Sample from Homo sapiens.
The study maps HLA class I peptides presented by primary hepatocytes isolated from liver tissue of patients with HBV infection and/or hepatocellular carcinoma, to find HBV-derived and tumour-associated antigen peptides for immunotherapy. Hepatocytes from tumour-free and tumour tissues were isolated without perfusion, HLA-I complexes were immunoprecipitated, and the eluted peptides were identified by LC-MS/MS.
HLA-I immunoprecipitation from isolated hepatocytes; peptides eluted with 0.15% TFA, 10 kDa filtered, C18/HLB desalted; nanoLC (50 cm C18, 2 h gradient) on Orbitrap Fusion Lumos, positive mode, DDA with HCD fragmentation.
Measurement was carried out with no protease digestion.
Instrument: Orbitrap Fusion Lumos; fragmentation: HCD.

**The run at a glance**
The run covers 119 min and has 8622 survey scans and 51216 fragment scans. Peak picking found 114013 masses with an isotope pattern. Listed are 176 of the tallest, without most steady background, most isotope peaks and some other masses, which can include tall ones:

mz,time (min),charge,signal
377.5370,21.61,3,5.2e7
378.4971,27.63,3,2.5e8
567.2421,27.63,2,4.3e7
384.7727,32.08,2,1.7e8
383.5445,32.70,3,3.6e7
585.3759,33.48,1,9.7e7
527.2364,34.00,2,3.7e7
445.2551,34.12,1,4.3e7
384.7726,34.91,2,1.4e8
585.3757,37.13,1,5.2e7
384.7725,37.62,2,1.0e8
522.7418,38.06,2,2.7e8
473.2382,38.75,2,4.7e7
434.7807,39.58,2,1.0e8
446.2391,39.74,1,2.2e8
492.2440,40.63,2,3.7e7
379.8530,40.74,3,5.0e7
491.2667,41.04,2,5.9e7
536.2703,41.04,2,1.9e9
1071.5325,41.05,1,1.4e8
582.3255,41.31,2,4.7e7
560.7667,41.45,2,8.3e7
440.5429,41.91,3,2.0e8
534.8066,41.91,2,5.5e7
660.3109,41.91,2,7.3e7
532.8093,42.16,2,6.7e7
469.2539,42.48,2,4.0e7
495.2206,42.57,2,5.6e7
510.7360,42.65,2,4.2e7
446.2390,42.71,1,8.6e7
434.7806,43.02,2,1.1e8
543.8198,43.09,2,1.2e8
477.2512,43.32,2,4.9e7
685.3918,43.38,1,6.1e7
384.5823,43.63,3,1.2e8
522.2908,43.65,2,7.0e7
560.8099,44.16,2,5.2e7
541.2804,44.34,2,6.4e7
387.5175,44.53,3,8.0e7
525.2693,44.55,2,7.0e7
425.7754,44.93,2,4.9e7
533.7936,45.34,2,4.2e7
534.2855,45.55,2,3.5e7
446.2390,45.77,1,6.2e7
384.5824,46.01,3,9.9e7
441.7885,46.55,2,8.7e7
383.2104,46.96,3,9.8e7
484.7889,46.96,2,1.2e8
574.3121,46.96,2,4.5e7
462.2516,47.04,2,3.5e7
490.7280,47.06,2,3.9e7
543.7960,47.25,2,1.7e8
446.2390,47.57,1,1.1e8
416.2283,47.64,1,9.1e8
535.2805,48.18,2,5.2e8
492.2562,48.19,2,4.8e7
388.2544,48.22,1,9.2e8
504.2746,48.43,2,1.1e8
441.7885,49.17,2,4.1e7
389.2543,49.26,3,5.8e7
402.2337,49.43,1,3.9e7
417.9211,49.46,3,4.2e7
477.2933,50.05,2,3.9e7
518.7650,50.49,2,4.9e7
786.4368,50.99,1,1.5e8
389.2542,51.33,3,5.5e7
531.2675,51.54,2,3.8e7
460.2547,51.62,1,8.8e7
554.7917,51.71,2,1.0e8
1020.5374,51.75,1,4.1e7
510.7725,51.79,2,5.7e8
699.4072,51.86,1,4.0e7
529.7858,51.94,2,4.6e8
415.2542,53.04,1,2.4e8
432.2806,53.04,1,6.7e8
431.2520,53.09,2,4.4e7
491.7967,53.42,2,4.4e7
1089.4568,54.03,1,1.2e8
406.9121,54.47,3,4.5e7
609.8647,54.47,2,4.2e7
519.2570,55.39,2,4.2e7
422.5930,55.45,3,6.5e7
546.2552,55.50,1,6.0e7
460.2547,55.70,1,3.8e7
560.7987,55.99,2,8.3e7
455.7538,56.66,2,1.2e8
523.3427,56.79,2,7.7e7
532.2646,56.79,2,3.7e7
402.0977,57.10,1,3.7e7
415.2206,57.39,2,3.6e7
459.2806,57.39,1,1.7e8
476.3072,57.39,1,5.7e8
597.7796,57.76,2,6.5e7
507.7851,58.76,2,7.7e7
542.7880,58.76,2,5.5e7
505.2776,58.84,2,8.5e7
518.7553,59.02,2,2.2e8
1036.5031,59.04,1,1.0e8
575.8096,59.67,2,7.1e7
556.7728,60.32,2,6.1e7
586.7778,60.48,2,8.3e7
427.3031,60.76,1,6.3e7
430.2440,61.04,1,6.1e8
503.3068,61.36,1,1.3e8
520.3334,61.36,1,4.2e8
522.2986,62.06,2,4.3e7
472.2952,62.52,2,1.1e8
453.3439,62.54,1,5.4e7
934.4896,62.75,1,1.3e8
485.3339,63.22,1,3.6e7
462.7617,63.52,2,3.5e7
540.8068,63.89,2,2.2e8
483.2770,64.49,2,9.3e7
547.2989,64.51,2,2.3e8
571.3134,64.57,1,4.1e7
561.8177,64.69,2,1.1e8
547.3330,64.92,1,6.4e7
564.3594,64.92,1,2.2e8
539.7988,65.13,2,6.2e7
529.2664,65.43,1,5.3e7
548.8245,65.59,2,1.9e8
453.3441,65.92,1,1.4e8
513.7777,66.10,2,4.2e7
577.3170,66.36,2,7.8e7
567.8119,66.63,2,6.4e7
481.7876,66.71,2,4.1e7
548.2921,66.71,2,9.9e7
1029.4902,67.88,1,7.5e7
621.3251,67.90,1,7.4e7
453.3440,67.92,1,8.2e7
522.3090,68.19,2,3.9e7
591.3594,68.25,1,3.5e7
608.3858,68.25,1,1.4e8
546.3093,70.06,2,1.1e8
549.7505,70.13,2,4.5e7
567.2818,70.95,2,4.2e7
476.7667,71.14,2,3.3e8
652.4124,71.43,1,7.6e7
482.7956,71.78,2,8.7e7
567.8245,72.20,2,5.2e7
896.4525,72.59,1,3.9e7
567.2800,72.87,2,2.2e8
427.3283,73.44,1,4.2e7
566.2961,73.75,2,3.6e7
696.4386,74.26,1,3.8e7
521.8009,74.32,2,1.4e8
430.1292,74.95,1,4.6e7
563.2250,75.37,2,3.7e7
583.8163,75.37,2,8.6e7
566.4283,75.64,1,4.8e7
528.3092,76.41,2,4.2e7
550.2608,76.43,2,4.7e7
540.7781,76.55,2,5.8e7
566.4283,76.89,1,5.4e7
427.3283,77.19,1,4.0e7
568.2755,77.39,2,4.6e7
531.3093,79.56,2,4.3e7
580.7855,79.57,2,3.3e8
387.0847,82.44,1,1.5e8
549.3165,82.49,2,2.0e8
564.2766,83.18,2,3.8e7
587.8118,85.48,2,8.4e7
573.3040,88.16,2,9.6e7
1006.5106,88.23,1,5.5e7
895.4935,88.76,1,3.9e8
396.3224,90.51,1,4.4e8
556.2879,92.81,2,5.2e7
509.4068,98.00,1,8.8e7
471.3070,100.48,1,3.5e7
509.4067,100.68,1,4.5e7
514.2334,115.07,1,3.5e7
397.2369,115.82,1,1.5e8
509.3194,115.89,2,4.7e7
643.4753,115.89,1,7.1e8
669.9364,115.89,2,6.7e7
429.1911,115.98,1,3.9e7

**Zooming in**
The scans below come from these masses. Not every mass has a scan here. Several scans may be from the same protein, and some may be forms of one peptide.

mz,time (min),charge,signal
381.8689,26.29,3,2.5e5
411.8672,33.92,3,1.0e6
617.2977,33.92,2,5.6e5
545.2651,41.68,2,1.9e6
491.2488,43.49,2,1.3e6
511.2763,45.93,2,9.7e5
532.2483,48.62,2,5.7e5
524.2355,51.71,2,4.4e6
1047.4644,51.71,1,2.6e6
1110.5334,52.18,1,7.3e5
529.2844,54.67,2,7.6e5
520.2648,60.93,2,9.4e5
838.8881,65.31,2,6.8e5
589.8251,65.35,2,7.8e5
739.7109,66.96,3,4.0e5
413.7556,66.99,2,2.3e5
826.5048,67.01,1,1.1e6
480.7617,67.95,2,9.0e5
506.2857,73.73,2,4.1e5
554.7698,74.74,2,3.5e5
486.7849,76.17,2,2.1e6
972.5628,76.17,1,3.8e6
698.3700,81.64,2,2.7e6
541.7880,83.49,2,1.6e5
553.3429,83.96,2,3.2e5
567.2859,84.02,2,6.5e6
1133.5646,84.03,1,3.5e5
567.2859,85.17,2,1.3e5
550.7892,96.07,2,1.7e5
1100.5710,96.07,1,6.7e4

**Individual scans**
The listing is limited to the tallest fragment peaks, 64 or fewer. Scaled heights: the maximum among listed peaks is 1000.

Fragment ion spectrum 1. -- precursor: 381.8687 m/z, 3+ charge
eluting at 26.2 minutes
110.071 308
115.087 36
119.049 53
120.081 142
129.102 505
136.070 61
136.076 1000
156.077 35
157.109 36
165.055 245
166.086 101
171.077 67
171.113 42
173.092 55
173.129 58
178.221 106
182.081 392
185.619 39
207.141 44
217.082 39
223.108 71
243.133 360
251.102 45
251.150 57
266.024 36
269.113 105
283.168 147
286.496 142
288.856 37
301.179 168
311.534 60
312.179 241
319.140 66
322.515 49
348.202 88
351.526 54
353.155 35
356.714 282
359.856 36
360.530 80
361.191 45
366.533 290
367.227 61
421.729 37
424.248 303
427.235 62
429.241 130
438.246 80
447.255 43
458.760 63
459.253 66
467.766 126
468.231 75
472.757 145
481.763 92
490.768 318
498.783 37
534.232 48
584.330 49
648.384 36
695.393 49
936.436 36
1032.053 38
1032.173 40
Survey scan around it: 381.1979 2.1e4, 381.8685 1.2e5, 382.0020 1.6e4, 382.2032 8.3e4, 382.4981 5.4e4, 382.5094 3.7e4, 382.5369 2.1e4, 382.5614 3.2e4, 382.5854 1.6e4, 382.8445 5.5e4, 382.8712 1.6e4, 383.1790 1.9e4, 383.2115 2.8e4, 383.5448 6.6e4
Identified fragments: 182.081 [y1], 269.113 [y2], 185.619 [b3^2], 243.133 [b4^2], 584.330 [b5], 356.714 [b6^2], 438.246 [b7^2], 481.763 [b8^2], 251.102 [y2-18], 468.231 [b4-17], 695.393 [b6-17], 348.202 [b6-17^2], 429.241 [b7-18^2], 472.757 [b8-18^2], 136.076 [imm Y]
Candidates:
1) RGRDVKYSY (confidence 98%)
From: Sialic acid-binding Ig-like lectin 5 (SIGLEC5, O15389) (or a close relative)

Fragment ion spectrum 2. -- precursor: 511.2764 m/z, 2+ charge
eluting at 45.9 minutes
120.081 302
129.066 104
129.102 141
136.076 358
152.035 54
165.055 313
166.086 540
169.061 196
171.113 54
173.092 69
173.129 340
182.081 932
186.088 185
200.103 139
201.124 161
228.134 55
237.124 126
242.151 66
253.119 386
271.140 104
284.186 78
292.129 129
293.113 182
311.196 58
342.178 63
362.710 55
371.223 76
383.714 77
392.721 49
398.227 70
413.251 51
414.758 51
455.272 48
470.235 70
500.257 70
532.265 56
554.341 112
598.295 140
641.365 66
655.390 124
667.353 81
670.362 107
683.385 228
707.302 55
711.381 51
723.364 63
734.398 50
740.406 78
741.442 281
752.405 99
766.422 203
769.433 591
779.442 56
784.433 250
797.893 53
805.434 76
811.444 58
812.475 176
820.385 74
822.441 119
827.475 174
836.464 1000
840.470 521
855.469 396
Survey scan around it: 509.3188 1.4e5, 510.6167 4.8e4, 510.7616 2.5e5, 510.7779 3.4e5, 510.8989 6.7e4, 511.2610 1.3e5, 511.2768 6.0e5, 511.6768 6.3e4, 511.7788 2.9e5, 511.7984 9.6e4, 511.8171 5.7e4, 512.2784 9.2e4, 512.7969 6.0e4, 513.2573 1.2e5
Identified fragments: 182.081 [y1], 253.119 [y2], 779.442 [y7], 836.464 [y8], 186.088 [b2], 500.257 [b5], 670.362 [b7], 769.433 [b8], 840.470 [b9], 169.061 [b2-17], 752.405 [b8-17], 741.442 [a8], 812.475 [a9], 171.113 [LG internal], 228.134 [GVA internal], 136.076 [imm Y]
Candidates:
1) GQGTRLGVAY (confidence 99%)
From: UDP-N-acetylhexosamine pyrophosphorylase (UAP1, Q16222)

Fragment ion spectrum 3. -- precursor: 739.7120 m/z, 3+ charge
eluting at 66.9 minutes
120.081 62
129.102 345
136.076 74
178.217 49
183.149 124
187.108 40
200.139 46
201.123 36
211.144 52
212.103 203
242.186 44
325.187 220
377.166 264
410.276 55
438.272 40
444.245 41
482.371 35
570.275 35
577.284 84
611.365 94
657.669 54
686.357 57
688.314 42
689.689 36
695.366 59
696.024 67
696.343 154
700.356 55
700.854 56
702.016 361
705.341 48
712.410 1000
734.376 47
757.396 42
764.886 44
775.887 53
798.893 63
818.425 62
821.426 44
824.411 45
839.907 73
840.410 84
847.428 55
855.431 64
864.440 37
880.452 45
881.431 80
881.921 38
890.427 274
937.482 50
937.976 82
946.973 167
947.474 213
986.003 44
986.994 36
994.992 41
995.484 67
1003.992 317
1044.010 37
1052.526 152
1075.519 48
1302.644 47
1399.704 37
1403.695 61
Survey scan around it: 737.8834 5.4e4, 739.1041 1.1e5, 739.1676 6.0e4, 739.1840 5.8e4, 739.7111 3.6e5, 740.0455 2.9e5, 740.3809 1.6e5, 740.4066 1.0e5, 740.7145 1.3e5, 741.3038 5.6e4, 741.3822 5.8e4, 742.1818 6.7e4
Identified fragments: 377.166 [y3], 577.284 [y5], 705.341 [y6], 818.425 [y7], 839.907 [y14^2], 890.427 [y15^2], 946.973 [y16^2], 1003.992 [y17^2], 1052.526 [y18^2], 702.016 [y18^3], 211.144 [b2], 325.187 [b3], 438.272 [b4], 1399.704 [b12], 700.356 [b12^2], 864.440 [b15^2], 688.314 [y6-17], 947.474 [y8-18], 1403.695 [y12-17], 881.431 [y15-18^2], 881.921 [y15-17^2], 937.976 [y16-18^2], 994.992 [y17-18^2], 995.484 [y17-17^2], 1044.010 [y18-17^2], 855.431 [b15-18^2], 183.149 [a2], 410.276 [a4], 201.123 [SL internal], 212.103 [PN internal], 242.186 [LK internal], 444.245 [SLKD internal], 120.081 [imm F], 700.854 [b12^2+i], 840.410 [y14^2+i]
Candidates:
1) LPNLTEEQRNGFIQSLKDD (confidence 99%)
From: Immunoglobulin G-binding protein A (spa, P38507, Staphylococcus aureus), a common contaminant

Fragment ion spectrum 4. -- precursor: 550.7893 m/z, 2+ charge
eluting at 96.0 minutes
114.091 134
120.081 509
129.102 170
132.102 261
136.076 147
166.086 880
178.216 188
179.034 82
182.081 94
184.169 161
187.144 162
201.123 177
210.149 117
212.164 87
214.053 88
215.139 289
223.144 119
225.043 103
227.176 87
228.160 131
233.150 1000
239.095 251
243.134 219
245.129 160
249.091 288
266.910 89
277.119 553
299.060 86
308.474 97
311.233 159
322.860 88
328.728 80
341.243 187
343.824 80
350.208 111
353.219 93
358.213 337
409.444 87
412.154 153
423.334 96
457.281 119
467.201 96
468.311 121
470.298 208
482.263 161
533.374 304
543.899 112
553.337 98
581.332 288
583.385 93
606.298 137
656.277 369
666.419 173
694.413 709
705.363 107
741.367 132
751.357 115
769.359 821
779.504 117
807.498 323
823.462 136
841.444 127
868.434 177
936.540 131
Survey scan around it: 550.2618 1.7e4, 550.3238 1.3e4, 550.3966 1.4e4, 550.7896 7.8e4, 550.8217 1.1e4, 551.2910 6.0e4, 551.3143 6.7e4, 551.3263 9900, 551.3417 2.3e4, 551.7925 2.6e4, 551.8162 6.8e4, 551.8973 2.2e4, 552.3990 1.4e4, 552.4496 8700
Identified fragments: 132.102 [y1], 233.150 [y2], 249.091 [b2], 412.154 [b3], 656.277 [b5], 769.359 [b6], 868.434 [b7], 114.091 [y1-18], 215.139 [y2-18], 705.363 [b6-64], 741.367 [a6], 358.213 [PFI internal], 457.281 [PFIV internal], 120.081 [imm F], 136.076 [imm Y]
Candidates:
1) TM[+15.9949]YPFIVTL (confidence 99%)
From: Zinc finger protein 449 (ZNF449, Q6P9G9)

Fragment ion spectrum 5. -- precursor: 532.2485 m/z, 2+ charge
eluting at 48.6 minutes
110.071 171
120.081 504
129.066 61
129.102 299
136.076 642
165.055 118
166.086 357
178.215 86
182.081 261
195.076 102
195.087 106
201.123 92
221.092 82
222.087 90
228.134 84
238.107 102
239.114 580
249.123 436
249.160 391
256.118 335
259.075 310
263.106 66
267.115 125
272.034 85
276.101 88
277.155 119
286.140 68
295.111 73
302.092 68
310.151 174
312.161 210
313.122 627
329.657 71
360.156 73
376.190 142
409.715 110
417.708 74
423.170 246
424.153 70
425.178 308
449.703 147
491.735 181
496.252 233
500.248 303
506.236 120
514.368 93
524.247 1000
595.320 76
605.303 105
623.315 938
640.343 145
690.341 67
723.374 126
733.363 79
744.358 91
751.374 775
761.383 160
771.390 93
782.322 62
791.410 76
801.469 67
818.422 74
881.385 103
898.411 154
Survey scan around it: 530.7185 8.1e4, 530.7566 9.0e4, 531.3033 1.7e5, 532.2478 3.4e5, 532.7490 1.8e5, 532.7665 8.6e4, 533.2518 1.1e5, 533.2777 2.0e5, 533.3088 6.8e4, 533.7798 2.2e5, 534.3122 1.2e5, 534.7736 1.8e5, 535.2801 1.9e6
Identified fragments: 166.086 [y1], 313.122 [y2], 239.114 [b2], 310.151 [b3], 425.178 [b4], 524.247 [b5], 623.315 [b6], 312.161 [b6^2], 751.374 [b7], 376.190 [b7^2], 898.411 [b8], 449.703 [b8^2], 249.123 [y2-64], 295.111 [y2-18], 423.170 [y3-18], 424.153 [y3-17], 690.341 [y6-64], 761.383 [y7-64], 506.236 [b5-18], 605.303 [b6-18], 733.363 [b7-18], 881.385 [b8-17], 496.252 [a5], 595.320 [a6], 723.374 [a7], 500.248 [parent-64^2], 228.134 [VQ internal], 276.101 [QM[+15.9949] internal], 286.140 [ADV internal], 110.071 [imm H], 120.081 [imm F]
Candidates:
1) THADVVQM[+15.9949]F (confidence 99%)
From: Membrane-associated guanylate kinase, WW and PDZ domain-containing protein 3 (MAGI3, Q5TCQ9)

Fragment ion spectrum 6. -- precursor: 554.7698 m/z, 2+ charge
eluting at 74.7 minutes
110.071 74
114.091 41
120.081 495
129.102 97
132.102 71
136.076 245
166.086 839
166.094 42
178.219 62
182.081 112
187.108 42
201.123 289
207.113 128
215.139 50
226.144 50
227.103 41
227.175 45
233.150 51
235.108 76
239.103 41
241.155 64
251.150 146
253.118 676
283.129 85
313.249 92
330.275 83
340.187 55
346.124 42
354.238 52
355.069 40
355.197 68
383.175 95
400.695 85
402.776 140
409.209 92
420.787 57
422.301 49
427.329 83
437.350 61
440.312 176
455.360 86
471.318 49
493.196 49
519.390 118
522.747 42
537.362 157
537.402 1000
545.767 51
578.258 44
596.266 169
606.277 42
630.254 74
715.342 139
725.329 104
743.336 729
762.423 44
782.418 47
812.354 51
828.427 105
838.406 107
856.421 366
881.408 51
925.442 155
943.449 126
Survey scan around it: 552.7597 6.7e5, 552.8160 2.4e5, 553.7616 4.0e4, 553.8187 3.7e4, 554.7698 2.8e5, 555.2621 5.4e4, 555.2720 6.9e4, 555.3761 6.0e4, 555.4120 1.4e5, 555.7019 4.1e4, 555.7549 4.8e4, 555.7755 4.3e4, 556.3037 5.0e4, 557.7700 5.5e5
Identified fragments: 166.086 [y1], 253.118 [y2], 251.150 [b2], 596.266 [b5], 743.336 [b6], 856.421 [b7], 943.449 [b8], 235.108 [y2-18], 578.258 [b5-18], 725.329 [b6-18], 838.406 [b7-18], 925.442 [b8-18], 715.342 [a6], 828.427 [a7], 545.767 [parent-18^2], 201.123 [LS internal], 346.124 [SEE internal], 493.196 [SEEF internal], 110.071 [imm H], 120.081 [imm F]
Candidates:
1) LHSEEFLSF (confidence 99%)
From: Cytoplasmic dynein 1 intermediate chain 2 (DYNC1I2, Q13409)

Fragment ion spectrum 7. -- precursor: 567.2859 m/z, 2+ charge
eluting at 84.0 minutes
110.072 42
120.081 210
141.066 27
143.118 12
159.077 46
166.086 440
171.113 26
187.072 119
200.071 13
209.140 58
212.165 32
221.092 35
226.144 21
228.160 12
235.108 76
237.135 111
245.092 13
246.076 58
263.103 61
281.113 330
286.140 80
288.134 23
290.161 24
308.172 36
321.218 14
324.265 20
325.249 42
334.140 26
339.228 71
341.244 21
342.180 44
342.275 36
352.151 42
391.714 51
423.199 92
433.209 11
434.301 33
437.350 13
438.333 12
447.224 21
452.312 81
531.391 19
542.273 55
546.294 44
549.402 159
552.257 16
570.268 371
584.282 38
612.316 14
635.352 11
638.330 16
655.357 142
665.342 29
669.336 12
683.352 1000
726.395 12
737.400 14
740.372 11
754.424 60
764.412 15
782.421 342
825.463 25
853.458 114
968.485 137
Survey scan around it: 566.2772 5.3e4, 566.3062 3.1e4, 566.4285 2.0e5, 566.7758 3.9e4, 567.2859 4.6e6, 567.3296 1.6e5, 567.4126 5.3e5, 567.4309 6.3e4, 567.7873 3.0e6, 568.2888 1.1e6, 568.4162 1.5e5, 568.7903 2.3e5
Identified fragments: 166.086 [y1], 281.113 [y2], 352.151 [y3], 237.135 [b2], 308.172 [b3], 423.199 [b4], 570.268 [b5], 683.352 [b6], 342.180 [b6^2], 782.421 [b7], 391.714 [b7^2], 853.458 [b8], 968.485 [b9], 263.103 [y2-18], 334.140 [y3-18], 433.209 [y4-18], 546.294 [y5-18], 290.161 [b3-18], 552.257 [b5-18], 665.342 [b6-18], 764.412 [b7-18], 209.140 [a2], 542.273 [a5], 655.357 [a6], 754.424 [a7], 825.463 [a8], 143.118 [VA-28 internal], 159.077 [AD-28 internal], 171.113 [VA internal], 187.072 [AD internal], 286.140 [VAD internal], 447.224 [ADFL internal], 110.072 [imm H], 120.081 [imm F]
Candidates:
1) HVADFLVADF (confidence 99%)
From: Ketohexokinase (KHK, P50053)

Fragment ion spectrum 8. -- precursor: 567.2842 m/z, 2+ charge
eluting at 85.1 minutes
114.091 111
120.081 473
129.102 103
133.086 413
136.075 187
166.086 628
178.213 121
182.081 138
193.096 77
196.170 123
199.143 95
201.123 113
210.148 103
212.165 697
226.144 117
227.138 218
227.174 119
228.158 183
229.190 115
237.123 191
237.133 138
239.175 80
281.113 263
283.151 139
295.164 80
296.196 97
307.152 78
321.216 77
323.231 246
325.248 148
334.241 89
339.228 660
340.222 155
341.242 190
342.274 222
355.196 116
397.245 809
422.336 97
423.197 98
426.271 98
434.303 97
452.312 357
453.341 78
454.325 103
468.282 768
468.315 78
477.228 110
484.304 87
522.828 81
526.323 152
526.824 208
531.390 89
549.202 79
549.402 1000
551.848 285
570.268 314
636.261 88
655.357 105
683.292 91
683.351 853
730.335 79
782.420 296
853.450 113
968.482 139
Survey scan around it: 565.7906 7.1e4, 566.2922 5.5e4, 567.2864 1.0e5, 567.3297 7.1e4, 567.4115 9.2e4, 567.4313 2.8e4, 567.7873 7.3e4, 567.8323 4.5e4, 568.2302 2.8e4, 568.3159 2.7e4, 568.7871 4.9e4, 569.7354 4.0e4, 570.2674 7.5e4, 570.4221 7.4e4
Same precursor as scan 7. Shared peaks include that scan's b4, b5, b6, b7, b8, b9, y1 and y2.
Identified fragments: 166.086 [y1], 281.113 [y2], 237.133 [b2], 423.197 [b4], 570.268 [b5], 683.351 [b6], 782.420 [b7], 853.450 [b8], 968.482 [b9], 655.357 [a6], 120.081 [imm F]
Candidates:
1) HVADFLVADF (confidence 99%)
From: Ketohexokinase (KHK, P50053)

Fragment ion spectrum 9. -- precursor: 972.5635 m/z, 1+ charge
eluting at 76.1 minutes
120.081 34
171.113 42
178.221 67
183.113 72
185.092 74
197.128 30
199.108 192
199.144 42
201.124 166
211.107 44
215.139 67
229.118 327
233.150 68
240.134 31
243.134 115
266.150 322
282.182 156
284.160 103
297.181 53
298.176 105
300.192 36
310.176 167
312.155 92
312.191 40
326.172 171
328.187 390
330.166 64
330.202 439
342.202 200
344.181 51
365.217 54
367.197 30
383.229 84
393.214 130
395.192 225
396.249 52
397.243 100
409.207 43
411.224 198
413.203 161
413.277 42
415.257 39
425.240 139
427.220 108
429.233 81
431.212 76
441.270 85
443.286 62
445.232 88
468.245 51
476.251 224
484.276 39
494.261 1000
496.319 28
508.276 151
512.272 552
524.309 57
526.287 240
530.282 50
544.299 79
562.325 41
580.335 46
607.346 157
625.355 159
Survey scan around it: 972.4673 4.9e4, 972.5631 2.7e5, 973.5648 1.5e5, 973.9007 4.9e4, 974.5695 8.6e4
Identified fragments: 233.150 [y2], 330.202 [y3], 443.286 [y4], 229.118 [b2], 328.187 [b3], 429.233 [b4], 530.282 [b5], 215.139 [y2-18], 312.191 [y3-18], 411.224 [b4-18], 512.272 [b5-18], 625.355 [b6-18], 201.124 [a2], 300.192 [a3], 415.257 [VTTI internal]
Candidates:
1) EVVTTIPTI (confidence 99%)
From: ADP-ribosylation factor-like protein 1 (ARL1, P40616)

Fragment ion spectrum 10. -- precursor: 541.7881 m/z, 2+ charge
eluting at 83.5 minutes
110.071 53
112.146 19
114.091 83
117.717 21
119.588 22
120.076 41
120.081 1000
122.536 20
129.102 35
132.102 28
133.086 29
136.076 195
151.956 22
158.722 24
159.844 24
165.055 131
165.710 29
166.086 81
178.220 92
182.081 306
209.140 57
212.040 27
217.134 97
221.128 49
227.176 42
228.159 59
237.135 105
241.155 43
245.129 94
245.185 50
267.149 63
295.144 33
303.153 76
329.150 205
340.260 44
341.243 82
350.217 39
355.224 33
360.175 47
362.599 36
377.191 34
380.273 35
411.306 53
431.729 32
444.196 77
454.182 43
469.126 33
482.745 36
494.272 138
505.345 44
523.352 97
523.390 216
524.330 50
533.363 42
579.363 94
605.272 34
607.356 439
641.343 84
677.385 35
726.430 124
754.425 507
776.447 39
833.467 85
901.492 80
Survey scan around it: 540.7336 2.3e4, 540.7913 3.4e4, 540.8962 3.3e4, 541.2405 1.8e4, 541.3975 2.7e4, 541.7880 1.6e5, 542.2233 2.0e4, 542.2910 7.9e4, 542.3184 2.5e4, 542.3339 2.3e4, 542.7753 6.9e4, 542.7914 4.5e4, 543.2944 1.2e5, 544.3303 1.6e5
Identified fragments: 182.081 [y1], 329.150 [y2], 237.135 [b2], 350.217 [b3], 494.272 [b5], 607.356 [b6], 754.425 [b7], 901.492 [b8], 209.140 [a2], 579.363 [a6], 726.430 [a7], 267.149 [FF-28 internal], 295.144 [FF internal], 110.071 [imm H], 120.081 [imm F], 136.076 [imm Y]
Candidates:
1) HVISGIFFY (confidence 99%)
From: Neuromedin-U receptor 1 (NMUR1, Q9HB89)

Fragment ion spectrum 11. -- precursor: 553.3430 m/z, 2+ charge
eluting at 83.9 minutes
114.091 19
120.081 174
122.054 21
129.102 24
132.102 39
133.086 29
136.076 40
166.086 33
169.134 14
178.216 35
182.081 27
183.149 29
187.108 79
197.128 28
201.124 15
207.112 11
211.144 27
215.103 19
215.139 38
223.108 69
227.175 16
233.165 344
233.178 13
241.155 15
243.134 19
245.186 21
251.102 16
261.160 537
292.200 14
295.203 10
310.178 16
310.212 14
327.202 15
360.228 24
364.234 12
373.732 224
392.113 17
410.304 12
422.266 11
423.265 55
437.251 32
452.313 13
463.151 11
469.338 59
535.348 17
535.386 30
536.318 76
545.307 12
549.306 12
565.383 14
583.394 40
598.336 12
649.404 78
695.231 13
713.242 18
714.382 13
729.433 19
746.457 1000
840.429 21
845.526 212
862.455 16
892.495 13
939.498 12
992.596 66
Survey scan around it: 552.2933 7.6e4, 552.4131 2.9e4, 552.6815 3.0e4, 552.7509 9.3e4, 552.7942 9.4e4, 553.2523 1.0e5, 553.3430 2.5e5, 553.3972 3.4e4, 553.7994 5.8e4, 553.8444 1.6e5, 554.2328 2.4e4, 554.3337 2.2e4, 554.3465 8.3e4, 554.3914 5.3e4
Identified fragments: 182.081 [y1], 437.251 [y3], 536.318 [y4], 649.404 [y5], 746.457 [y6], 373.732 [y6^2], 845.526 [y7], 423.265 [y7^2], 992.596 [y8], 261.160 [b2], 360.228 [b3], 729.433 [y6-17], 233.165 [a2], 169.134 [VP-28 internal], 183.149 [PL-28 internal], 197.128 [VP internal], 211.144 [PL internal], 310.212 [VPL internal], 565.383 [PLVVR internal], 120.081 [imm F], 136.076 [imm Y]
Candidates:
1) IFVPLVVRY (confidence 99%)
From: Calcium-dependent secretion activator 2 (CADPS2, Q86UW7)

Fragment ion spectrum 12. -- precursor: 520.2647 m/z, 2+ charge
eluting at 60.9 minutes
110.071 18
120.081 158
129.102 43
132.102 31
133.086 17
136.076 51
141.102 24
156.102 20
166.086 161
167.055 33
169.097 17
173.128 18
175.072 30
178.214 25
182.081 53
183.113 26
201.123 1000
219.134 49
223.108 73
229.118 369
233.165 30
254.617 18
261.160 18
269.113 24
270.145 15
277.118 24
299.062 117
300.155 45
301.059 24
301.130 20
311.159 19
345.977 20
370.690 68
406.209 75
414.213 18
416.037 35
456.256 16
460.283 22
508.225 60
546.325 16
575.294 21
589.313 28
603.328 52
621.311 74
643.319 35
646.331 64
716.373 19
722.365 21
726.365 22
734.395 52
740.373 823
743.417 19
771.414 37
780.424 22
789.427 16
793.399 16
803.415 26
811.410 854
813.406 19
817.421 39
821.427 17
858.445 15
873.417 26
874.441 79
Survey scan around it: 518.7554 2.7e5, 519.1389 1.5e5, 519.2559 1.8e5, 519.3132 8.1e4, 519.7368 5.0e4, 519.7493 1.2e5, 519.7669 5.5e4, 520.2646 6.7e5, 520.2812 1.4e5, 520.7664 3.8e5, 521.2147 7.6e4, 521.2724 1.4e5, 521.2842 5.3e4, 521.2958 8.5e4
Identified fragments: 166.086 [y1], 223.108 [y2], 643.319 [y5], 740.373 [y6], 370.690 [y6^2], 811.410 [y7], 406.209 [y7^2], 229.118 [b2], 300.155 [b3], 716.373 [b6], 817.421 [b7], 874.441 [b8], 722.365 [y6-18], 793.399 [y7-18], 201.123 [a2], 789.427 [a7], 141.102 [AP-28 internal], 169.097 [AP internal], 575.294 [PRYTG internal], 120.081 [imm F], 136.076 [imm Y]
Candidates:
1) DIAPRYTGF (confidence 99%)
From: Probable small intestine urate exporter (SLC17A4, Q9Y2C5)
Apparently also in the isolation window: HQNQLLSSL (2+), giving 132.102 [y1], 219.134 [y2], 508.225 [b4], 621.311 [b5], 734.395 [b6], 821.427 [b7]

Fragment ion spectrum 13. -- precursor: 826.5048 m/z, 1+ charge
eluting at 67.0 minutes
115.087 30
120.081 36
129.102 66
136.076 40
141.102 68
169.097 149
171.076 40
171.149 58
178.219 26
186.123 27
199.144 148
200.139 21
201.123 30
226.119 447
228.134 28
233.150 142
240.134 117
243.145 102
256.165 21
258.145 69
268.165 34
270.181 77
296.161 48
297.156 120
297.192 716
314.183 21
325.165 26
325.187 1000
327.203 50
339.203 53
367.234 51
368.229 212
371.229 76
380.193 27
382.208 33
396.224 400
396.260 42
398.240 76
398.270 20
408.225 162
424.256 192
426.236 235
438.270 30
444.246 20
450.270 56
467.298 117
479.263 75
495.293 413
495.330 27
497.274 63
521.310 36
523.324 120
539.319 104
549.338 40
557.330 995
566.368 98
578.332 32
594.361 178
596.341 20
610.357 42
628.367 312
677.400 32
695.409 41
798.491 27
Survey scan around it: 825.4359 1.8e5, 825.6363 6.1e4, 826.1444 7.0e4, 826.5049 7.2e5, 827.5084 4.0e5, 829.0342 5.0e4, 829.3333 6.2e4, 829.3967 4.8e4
Identified fragments: 233.150 [y2], 557.330 [y6], 628.367 [y7], 199.144 [b2], 270.181 [b3], 367.234 [b4], 438.270 [b5], 495.293 [b6], 594.361 [b7], 695.409 [b8], 371.229 [y4-18], 539.319 [y6-18], 610.357 [y7-18], 677.400 [b8-18], 171.149 [a2], 467.298 [a6], 566.368 [a7], 226.119 [PAG internal], 228.134 [AGV internal], 240.134 [APA internal], 258.145 [GVT internal], 268.165 [VAP internal], 297.156 [APAG internal], 325.187 [PAGV internal], 339.203 [VAPA internal], 426.236 [PAGVT internal]
Candidates:
1) VVAPAGVTL (confidence 99%)
From: Inosine-5'-monophosphate dehydrogenase 1 (IMPDH1, P20839)

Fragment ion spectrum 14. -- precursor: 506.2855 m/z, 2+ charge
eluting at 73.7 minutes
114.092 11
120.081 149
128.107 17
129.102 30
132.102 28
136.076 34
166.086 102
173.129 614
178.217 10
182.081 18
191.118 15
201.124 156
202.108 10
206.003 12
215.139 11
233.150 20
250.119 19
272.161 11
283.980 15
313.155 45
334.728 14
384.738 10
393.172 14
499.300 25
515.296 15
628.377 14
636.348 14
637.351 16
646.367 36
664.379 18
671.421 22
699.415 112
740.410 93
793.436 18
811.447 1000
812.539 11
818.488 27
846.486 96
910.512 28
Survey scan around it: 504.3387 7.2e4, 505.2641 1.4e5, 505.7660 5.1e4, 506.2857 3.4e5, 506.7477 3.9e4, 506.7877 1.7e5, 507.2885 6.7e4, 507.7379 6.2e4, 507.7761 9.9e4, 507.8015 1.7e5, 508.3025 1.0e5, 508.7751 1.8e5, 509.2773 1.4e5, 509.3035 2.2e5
Identified fragments: 166.086 [y1], 313.155 [y2], 740.410 [y6], 811.447 [y7], 910.512 [y8], 201.124 [b2], 272.161 [b3], 515.296 [b5], 628.377 [b6], 699.415 [b7], 846.486 [b8], 636.348 [y5-17], 793.436 [y7-18], 173.129 [a2], 671.421 [a7], 818.488 [a8], 120.081 [imm F]
Candidates:
1) TVASRIAFF (confidence 99%)
From: Torsin-2A (TOR2A, Q5JU69)

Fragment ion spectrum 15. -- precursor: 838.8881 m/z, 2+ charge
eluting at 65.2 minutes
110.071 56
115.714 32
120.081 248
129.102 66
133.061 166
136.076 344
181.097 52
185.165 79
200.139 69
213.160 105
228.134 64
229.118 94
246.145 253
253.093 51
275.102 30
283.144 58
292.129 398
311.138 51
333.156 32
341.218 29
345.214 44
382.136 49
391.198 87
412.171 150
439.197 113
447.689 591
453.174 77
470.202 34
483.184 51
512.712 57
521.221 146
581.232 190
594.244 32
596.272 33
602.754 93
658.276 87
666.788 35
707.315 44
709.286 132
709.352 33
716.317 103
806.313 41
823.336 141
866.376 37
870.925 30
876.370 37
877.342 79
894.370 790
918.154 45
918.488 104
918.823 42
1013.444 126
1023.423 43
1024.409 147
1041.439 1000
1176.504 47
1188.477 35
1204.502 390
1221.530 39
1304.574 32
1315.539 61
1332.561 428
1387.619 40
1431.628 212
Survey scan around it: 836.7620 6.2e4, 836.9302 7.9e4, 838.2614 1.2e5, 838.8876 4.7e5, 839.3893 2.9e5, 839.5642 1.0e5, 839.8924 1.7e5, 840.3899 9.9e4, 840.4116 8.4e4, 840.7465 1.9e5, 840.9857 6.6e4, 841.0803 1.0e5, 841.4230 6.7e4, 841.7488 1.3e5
Identified fragments: 133.061 [y1], 246.145 [y2], 345.214 [y3], 253.093 [b2], 382.136 [b3], 453.174 [b4], 581.232 [b5], 709.286 [b6], 823.336 [b7], 412.171 [b7^2], 894.370 [b8], 447.689 [b8^2], 1041.439 [b9], 521.221 [b9^2], 1204.502 [b10], 602.754 [b10^2], 1332.561 [b11], 666.788 [b11^2], 1431.628 [b12], 716.317 [b12^2], 228.134 [y2-18], 229.118 [y2-17], 806.313 [b7-17], 877.342 [b8-17], 1023.423 [b9-18], 1024.409 [b9-17], 512.712 [b9-17^2], 594.244 [b10-17^2], 1315.539 [b11-17], 658.276 [b11-17^2], 707.315 [b12-18^2], 866.376 [a8], 1013.444 [a9], 1176.504 [a10], 1304.574 [a11], 185.165 [VL-28 internal], 213.160 [VL internal], 283.144 [FY-28 internal], 292.129 [YQ internal], 311.138 [FY internal], 333.156 [NAF internal], 341.218 [QVL internal], 391.198 [YQV internal], 439.197 [FYQ internal], 110.071 [imm H], 120.081 [imm F], 136.076 [imm Y]
Candidates:
1) HDEAQQNAFYQVLN (confidence 99%)
From: Immunoglobulin G-binding protein A (spa, P38507, Staphylococcus aureus), a common contaminant

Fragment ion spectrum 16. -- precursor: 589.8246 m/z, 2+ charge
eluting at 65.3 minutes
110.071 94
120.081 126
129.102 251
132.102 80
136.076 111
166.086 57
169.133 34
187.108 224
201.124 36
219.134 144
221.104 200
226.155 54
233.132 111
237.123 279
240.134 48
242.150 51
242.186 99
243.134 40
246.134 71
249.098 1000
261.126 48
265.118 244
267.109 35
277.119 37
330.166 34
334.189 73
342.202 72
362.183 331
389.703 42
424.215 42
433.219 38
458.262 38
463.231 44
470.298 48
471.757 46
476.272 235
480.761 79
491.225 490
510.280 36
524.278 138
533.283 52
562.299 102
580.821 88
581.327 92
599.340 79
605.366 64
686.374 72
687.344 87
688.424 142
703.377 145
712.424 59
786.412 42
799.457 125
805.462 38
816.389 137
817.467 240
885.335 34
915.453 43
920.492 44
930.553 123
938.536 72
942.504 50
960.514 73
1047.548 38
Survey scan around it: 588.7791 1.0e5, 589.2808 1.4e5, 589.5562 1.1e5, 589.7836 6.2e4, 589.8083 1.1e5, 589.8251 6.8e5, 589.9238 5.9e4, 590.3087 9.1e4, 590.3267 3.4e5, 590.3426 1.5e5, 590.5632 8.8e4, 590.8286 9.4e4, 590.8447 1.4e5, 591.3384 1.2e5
Identified fragments: 132.102 [y1], 219.134 [y2], 476.272 [y4], 688.424 [y6], 817.467 [y7], 930.553 [y8], 249.098 [b2], 362.183 [b3], 491.225 [b4], 703.377 [b6], 960.514 [b8], 480.761 [b8^2], 1047.548 [b9], 524.278 [b9^2], 201.124 [y2-18], 330.166 [y3-18], 458.262 [y4-18], 799.457 [y7-18], 942.504 [b8-18], 471.757 [b8-18^2], 221.104 [a2], 334.189 [a3], 463.231 [a4], 580.821 [parent-18^2], 242.186 [LK internal], 243.134 [IE internal], 342.202 [IEV internal], 470.298 [EVLK internal], 110.071 [imm H], 581.327 [parent-18^2+i]
Candidates:
1) [-17.0265]-QHIEVLKESL (confidence 99%)
From: ELKS/Rab6-interacting/CAST family member 1 (ERC1, Q8IUD2) (or a close relative)

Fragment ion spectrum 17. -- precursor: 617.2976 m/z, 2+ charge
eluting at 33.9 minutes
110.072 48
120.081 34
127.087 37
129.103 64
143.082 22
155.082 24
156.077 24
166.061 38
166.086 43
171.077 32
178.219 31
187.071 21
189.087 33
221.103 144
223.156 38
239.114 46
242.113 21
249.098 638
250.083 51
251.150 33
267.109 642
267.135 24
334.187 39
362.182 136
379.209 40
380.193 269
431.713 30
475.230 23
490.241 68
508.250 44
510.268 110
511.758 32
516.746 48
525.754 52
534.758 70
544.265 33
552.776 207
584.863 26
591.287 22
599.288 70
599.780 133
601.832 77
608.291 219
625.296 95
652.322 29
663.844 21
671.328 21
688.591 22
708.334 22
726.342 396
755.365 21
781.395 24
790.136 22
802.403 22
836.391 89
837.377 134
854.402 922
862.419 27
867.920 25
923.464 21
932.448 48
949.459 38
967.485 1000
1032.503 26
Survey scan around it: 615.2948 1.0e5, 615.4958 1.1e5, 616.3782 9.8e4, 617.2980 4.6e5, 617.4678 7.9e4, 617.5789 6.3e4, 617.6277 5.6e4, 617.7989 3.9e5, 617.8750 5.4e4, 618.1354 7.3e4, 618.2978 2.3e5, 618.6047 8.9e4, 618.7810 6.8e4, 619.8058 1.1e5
Identified fragments: 166.086 [y1], 267.135 [y2], 510.268 [y4], 625.296 [y5], 726.342 [y6], 854.402 [y7], 967.485 [y8], 552.776 [y9^2], 267.109 [b2], 380.193 [b3], 508.250 [b4], 534.758 [b9^2], 708.334 [y6-18], 836.391 [y7-18], 837.377 [y7-17], 544.265 [y9-17^2], 249.098 [b2-18], 362.182 [b3-18], 490.241 [b4-18], 591.287 [b5-18], 862.419 [b7-18], 431.713 [b7-18^2], 949.459 [b8-18], 475.230 [b8-18^2], 525.754 [b9-18^2], 239.114 [a2], 608.291 [parent-18^2], 171.077 [ST-18 internal], 189.087 [ST internal], 223.156 [HI-28 internal], 251.150 [HI internal], 379.209 [HIQ internal], 110.072 [imm H], 120.081 [imm F]
Candidates:
1) EHIQTDRSTF (confidence 99%)
From: ATP-binding cassette sub-family A member 9 (ABCA9, Q8IUA7)

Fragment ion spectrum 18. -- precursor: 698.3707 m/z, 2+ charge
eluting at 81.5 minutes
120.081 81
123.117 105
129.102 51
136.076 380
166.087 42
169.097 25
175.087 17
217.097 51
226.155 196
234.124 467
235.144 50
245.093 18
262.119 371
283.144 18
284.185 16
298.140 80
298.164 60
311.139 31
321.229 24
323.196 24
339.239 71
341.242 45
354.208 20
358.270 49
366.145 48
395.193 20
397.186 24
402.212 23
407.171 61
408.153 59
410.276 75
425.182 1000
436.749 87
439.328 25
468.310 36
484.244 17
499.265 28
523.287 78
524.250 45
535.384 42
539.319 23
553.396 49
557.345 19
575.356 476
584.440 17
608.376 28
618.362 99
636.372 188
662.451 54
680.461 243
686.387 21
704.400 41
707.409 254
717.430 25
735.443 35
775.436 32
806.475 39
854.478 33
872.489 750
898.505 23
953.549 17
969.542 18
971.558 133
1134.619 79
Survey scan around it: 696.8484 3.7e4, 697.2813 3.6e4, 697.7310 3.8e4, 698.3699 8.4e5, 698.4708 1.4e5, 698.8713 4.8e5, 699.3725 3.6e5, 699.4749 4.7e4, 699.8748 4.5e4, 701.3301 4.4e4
Identified fragments: 166.087 [y1], 575.356 [y5], 704.400 [y6], 775.436 [y7], 872.489 [y8], 436.749 [y8^2], 971.558 [y9], 1134.619 [y10], 262.119 [b2], 425.182 [b3], 524.250 [b4], 686.387 [y6-18], 854.478 [y8-18], 953.549 [y9-18], 245.093 [b2-17], 407.171 [b3-18], 408.153 [b3-17], 234.124 [a2], 397.186 [a3], 169.097 [PA internal], 226.155 [PK internal], 283.144 [FY-28 internal], 298.140 [PAE internal], 311.139 [FY internal], 339.239 [PKL internal], 395.193 [PAEP internal], 410.276 [PKLA internal], 523.287 [PAEPK internal], 636.372 [PAEPKL internal], 120.081 [imm F], 136.076 [imm Y]
Candidates:
1) NFYVPAEPKLAF (confidence 99%)
From: Large ribosomal subunit protein uL30 (RPL7, P18124)

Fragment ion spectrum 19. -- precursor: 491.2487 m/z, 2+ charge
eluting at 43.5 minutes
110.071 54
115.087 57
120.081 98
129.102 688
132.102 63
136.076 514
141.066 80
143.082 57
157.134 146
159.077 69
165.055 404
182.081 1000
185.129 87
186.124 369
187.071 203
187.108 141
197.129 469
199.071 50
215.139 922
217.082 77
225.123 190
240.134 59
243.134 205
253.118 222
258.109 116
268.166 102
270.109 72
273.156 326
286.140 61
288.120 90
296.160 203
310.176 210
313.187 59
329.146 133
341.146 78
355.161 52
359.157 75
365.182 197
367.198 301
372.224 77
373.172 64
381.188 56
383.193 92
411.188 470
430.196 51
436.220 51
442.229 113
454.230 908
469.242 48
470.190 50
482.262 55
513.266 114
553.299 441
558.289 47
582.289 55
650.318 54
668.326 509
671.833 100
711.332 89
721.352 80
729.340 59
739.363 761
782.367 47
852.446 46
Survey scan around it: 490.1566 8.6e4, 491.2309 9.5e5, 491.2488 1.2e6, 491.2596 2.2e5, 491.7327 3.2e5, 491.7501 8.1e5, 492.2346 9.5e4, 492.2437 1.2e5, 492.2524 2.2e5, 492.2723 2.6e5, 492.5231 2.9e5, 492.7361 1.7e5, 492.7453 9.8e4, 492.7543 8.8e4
Identified fragments: 182.081 [y1], 310.176 [y2], 367.198 [y3], 454.230 [y4], 553.299 [y5], 668.326 [y6], 739.363 [y7], 852.446 [y8], 243.134 [b2], 436.220 [y4-18], 650.318 [y6-18], 721.352 [y7-18], 225.123 [b2-18], 296.160 [b3-18], 411.188 [b4-18], 215.139 [a2], 157.134 [LA-28 internal], 159.077 [AD-28 internal], 185.129 [LA internal], 186.124 [GK internal], 187.071 [AD internal], 187.108 [VS internal], 273.156 [SGK internal], 286.140 [ADV internal], 359.157 [DVSG internal], 372.224 [VSGK internal], 373.172 [ADVS internal], 136.076 [imm Y]
Candidates:
1) ELADVSGKY (confidence 99%)
From: Retinol dehydrogenase 13 (RDH13, Q8NBN7)

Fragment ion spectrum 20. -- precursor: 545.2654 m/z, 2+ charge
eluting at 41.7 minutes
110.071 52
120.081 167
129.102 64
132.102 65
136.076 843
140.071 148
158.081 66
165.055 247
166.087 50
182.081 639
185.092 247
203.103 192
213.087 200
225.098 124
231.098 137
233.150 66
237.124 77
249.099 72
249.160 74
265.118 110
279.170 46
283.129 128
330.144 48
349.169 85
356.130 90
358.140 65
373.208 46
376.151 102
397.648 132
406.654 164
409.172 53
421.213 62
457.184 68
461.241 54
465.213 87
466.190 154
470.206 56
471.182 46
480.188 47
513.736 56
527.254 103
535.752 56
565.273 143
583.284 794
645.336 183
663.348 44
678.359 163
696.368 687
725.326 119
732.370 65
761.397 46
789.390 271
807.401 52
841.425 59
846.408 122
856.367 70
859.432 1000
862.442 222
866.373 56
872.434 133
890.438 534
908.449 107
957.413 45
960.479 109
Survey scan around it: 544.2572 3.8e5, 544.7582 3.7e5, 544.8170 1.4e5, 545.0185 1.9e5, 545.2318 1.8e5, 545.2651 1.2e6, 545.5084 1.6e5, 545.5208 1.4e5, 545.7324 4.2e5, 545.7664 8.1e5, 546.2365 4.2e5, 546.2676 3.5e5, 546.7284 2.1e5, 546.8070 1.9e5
Identified fragments: 182.081 [y1], 283.129 [y2], 583.284 [y5], 696.368 [y6], 859.432 [y7], 960.479 [y8], 231.098 [b2], 663.348 [b5], 807.401 [b7], 908.449 [b8], 265.118 [y2-18], 409.172 [y4-18], 565.273 [y5-18], 678.359 [y6-18], 841.425 [y7-18], 421.213 [y7-18^2], 213.087 [b2-18], 376.151 [b3-18], 645.336 [b5-18], 732.370 [b6-18], 789.390 [b7-18], 890.438 [b8-18], 203.103 [a2], 136.076 [imm Y]
Candidates:
1) ETYIRSGTY (confidence 99%)
From: Quinone oxidoreductase (CRYZ, Q08257)

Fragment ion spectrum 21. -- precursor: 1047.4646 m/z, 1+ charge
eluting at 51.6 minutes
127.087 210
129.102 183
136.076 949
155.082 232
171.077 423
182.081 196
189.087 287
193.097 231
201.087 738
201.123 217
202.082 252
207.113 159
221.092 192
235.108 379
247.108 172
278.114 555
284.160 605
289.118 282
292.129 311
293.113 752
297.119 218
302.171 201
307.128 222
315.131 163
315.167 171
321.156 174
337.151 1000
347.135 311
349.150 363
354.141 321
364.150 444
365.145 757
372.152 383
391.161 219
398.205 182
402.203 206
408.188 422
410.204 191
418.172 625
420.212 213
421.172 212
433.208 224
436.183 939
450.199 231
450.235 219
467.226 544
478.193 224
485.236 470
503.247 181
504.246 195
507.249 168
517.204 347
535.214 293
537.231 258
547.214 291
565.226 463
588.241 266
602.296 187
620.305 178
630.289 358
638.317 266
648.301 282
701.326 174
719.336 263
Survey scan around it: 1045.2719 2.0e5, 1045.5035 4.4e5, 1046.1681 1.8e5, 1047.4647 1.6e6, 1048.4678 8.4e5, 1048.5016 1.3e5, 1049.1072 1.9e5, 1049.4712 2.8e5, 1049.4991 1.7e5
Identified fragments: 182.081 [y1], 189.087 [b2], 302.171 [b3], 503.247 [b6], 293.113 [y2-18], 364.150 [y3-18], 485.236 [b6-18], 648.301 [b7-18], 719.336 [b8-18], 136.076 [imm Y]
Candidates:
1) STISGGYAEY (confidence 90%)
From: Quinone oxidoreductase (CRYZ, Q08257)

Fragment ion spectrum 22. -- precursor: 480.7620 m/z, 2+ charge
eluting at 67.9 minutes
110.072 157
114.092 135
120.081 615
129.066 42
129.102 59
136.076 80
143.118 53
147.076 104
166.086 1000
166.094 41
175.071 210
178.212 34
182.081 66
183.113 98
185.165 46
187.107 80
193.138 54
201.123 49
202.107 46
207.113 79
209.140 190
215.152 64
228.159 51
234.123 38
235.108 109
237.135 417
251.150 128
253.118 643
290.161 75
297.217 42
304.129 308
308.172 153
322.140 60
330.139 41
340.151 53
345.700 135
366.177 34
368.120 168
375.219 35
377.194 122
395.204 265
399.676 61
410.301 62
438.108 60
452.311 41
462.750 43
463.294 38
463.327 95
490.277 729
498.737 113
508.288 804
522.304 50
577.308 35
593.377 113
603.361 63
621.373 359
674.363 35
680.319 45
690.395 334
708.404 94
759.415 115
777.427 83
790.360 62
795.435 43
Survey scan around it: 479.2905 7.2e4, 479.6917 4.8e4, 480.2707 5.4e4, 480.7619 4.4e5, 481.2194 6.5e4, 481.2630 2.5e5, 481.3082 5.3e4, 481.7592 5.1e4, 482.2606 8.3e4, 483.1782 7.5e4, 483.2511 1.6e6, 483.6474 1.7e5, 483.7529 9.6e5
Identified fragments: 166.086 [y1], 253.118 [y2], 340.151 [y3], 237.135 [b2], 308.172 [b3], 395.204 [b4], 508.288 [b5], 621.373 [b6], 708.404 [b7], 795.435 [b8], 235.108 [y2-18], 322.140 [y3-18], 290.161 [b3-18], 377.194 [b4-18], 490.277 [b5-18], 603.361 [b6-18], 690.395 [b7-18], 345.700 [b7-18^2], 777.427 [b8-18], 209.140 [a2], 593.377 [a6], 147.076 [SS-28 internal], 175.071 [SS internal], 183.113 [SI-18 internal], 201.123 [SI internal], 110.072 [imm H], 120.081 [imm F]
Candidates:
1) HVASIISSF (confidence 99%)
From: Serine hydrolase-like protein 2 (SERHL2, Q9H4I8)

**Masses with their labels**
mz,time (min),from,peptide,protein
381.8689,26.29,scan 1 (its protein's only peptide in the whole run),RGRDVKYSY,SIGLEC5 (or a close relative) (rests on one peptide)
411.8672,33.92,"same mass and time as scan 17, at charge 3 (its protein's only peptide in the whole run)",EHIQTDRSTF,ABCA9 (rests on one peptide)
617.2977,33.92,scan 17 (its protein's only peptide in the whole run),EHIQTDRSTF,ABCA9 (rests on one peptide)
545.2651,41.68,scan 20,ETYIRSGTY,CRYZ
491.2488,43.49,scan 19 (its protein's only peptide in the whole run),ELADVSGKY,RDH13 (rests on one peptide)
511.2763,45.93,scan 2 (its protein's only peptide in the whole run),GQGTRLGVAY,UAP1 (rests on one peptide)
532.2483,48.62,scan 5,THADVVQM[+15.9949]F,MAGI3
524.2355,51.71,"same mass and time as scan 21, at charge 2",STISGGYAEY,CRYZ
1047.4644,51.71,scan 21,STISGGYAEY,CRYZ
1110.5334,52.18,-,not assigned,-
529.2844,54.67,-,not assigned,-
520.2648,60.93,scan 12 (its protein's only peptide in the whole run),DIAPRYTGF,SLC17A4 (rests on one peptide)
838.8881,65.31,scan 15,HDEAQQNAFYQVLN,"spa of Staphylococcus aureus, a contaminant"
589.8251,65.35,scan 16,[-17.0265]-QHIEVLKESL,ERC1 (or a close relative)
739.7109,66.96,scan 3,LPNLTEEQRNGFIQSLKDD,"spa of Staphylococcus aureus, a contaminant"
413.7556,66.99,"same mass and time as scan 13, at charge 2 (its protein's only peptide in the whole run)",VVAPAGVTL,IMPDH1 (rests on one peptide)
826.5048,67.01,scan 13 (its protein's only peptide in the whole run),VVAPAGVTL,IMPDH1 (rests on one peptide)
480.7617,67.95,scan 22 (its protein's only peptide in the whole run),HVASIISSF,SERHL2 (rests on one peptide)
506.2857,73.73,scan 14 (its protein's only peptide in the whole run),TVASRIAFF,TOR2A (rests on one peptide)
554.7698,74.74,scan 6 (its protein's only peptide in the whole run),LHSEEFLSF,DYNC1I2 (rests on one peptide)
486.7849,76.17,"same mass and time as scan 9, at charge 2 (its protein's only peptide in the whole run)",EVVTTIPTI,ARL1 (rests on one peptide)
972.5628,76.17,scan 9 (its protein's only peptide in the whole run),EVVTTIPTI,ARL1 (rests on one peptide)
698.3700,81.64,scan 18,NFYVPAEPKLAF,RPL7
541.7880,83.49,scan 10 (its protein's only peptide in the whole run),HVISGIFFY,NMUR1 (rests on one peptide)
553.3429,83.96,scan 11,IFVPLVVRY,CADPS2
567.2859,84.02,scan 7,HVADFLVADF,KHK
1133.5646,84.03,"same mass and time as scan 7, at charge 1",HVADFLVADF,KHK
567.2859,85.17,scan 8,HVADFLVADF,KHK
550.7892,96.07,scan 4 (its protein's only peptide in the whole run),TM[+15.9949]YPFIVTL,ZNF449 (rests on one peptide)
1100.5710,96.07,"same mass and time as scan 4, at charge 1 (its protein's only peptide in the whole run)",TM[+15.9949]YPFIVTL,ZNF449 (rests on one peptide)

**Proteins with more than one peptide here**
- Scans 3 and 15: 2 peptides of Immunoglobulin G-binding protein A (spa, P38507, Staphylococcus aureus), a common contaminant. These scans cover residues 39-52 and 288-306 of its 508 residues.
- Scans 20 and 21: 2 peptides of Quinone oxidoreductase (CRYZ, Q08257). These scans cover residues 51-59 and 97-106 of its 329 residues.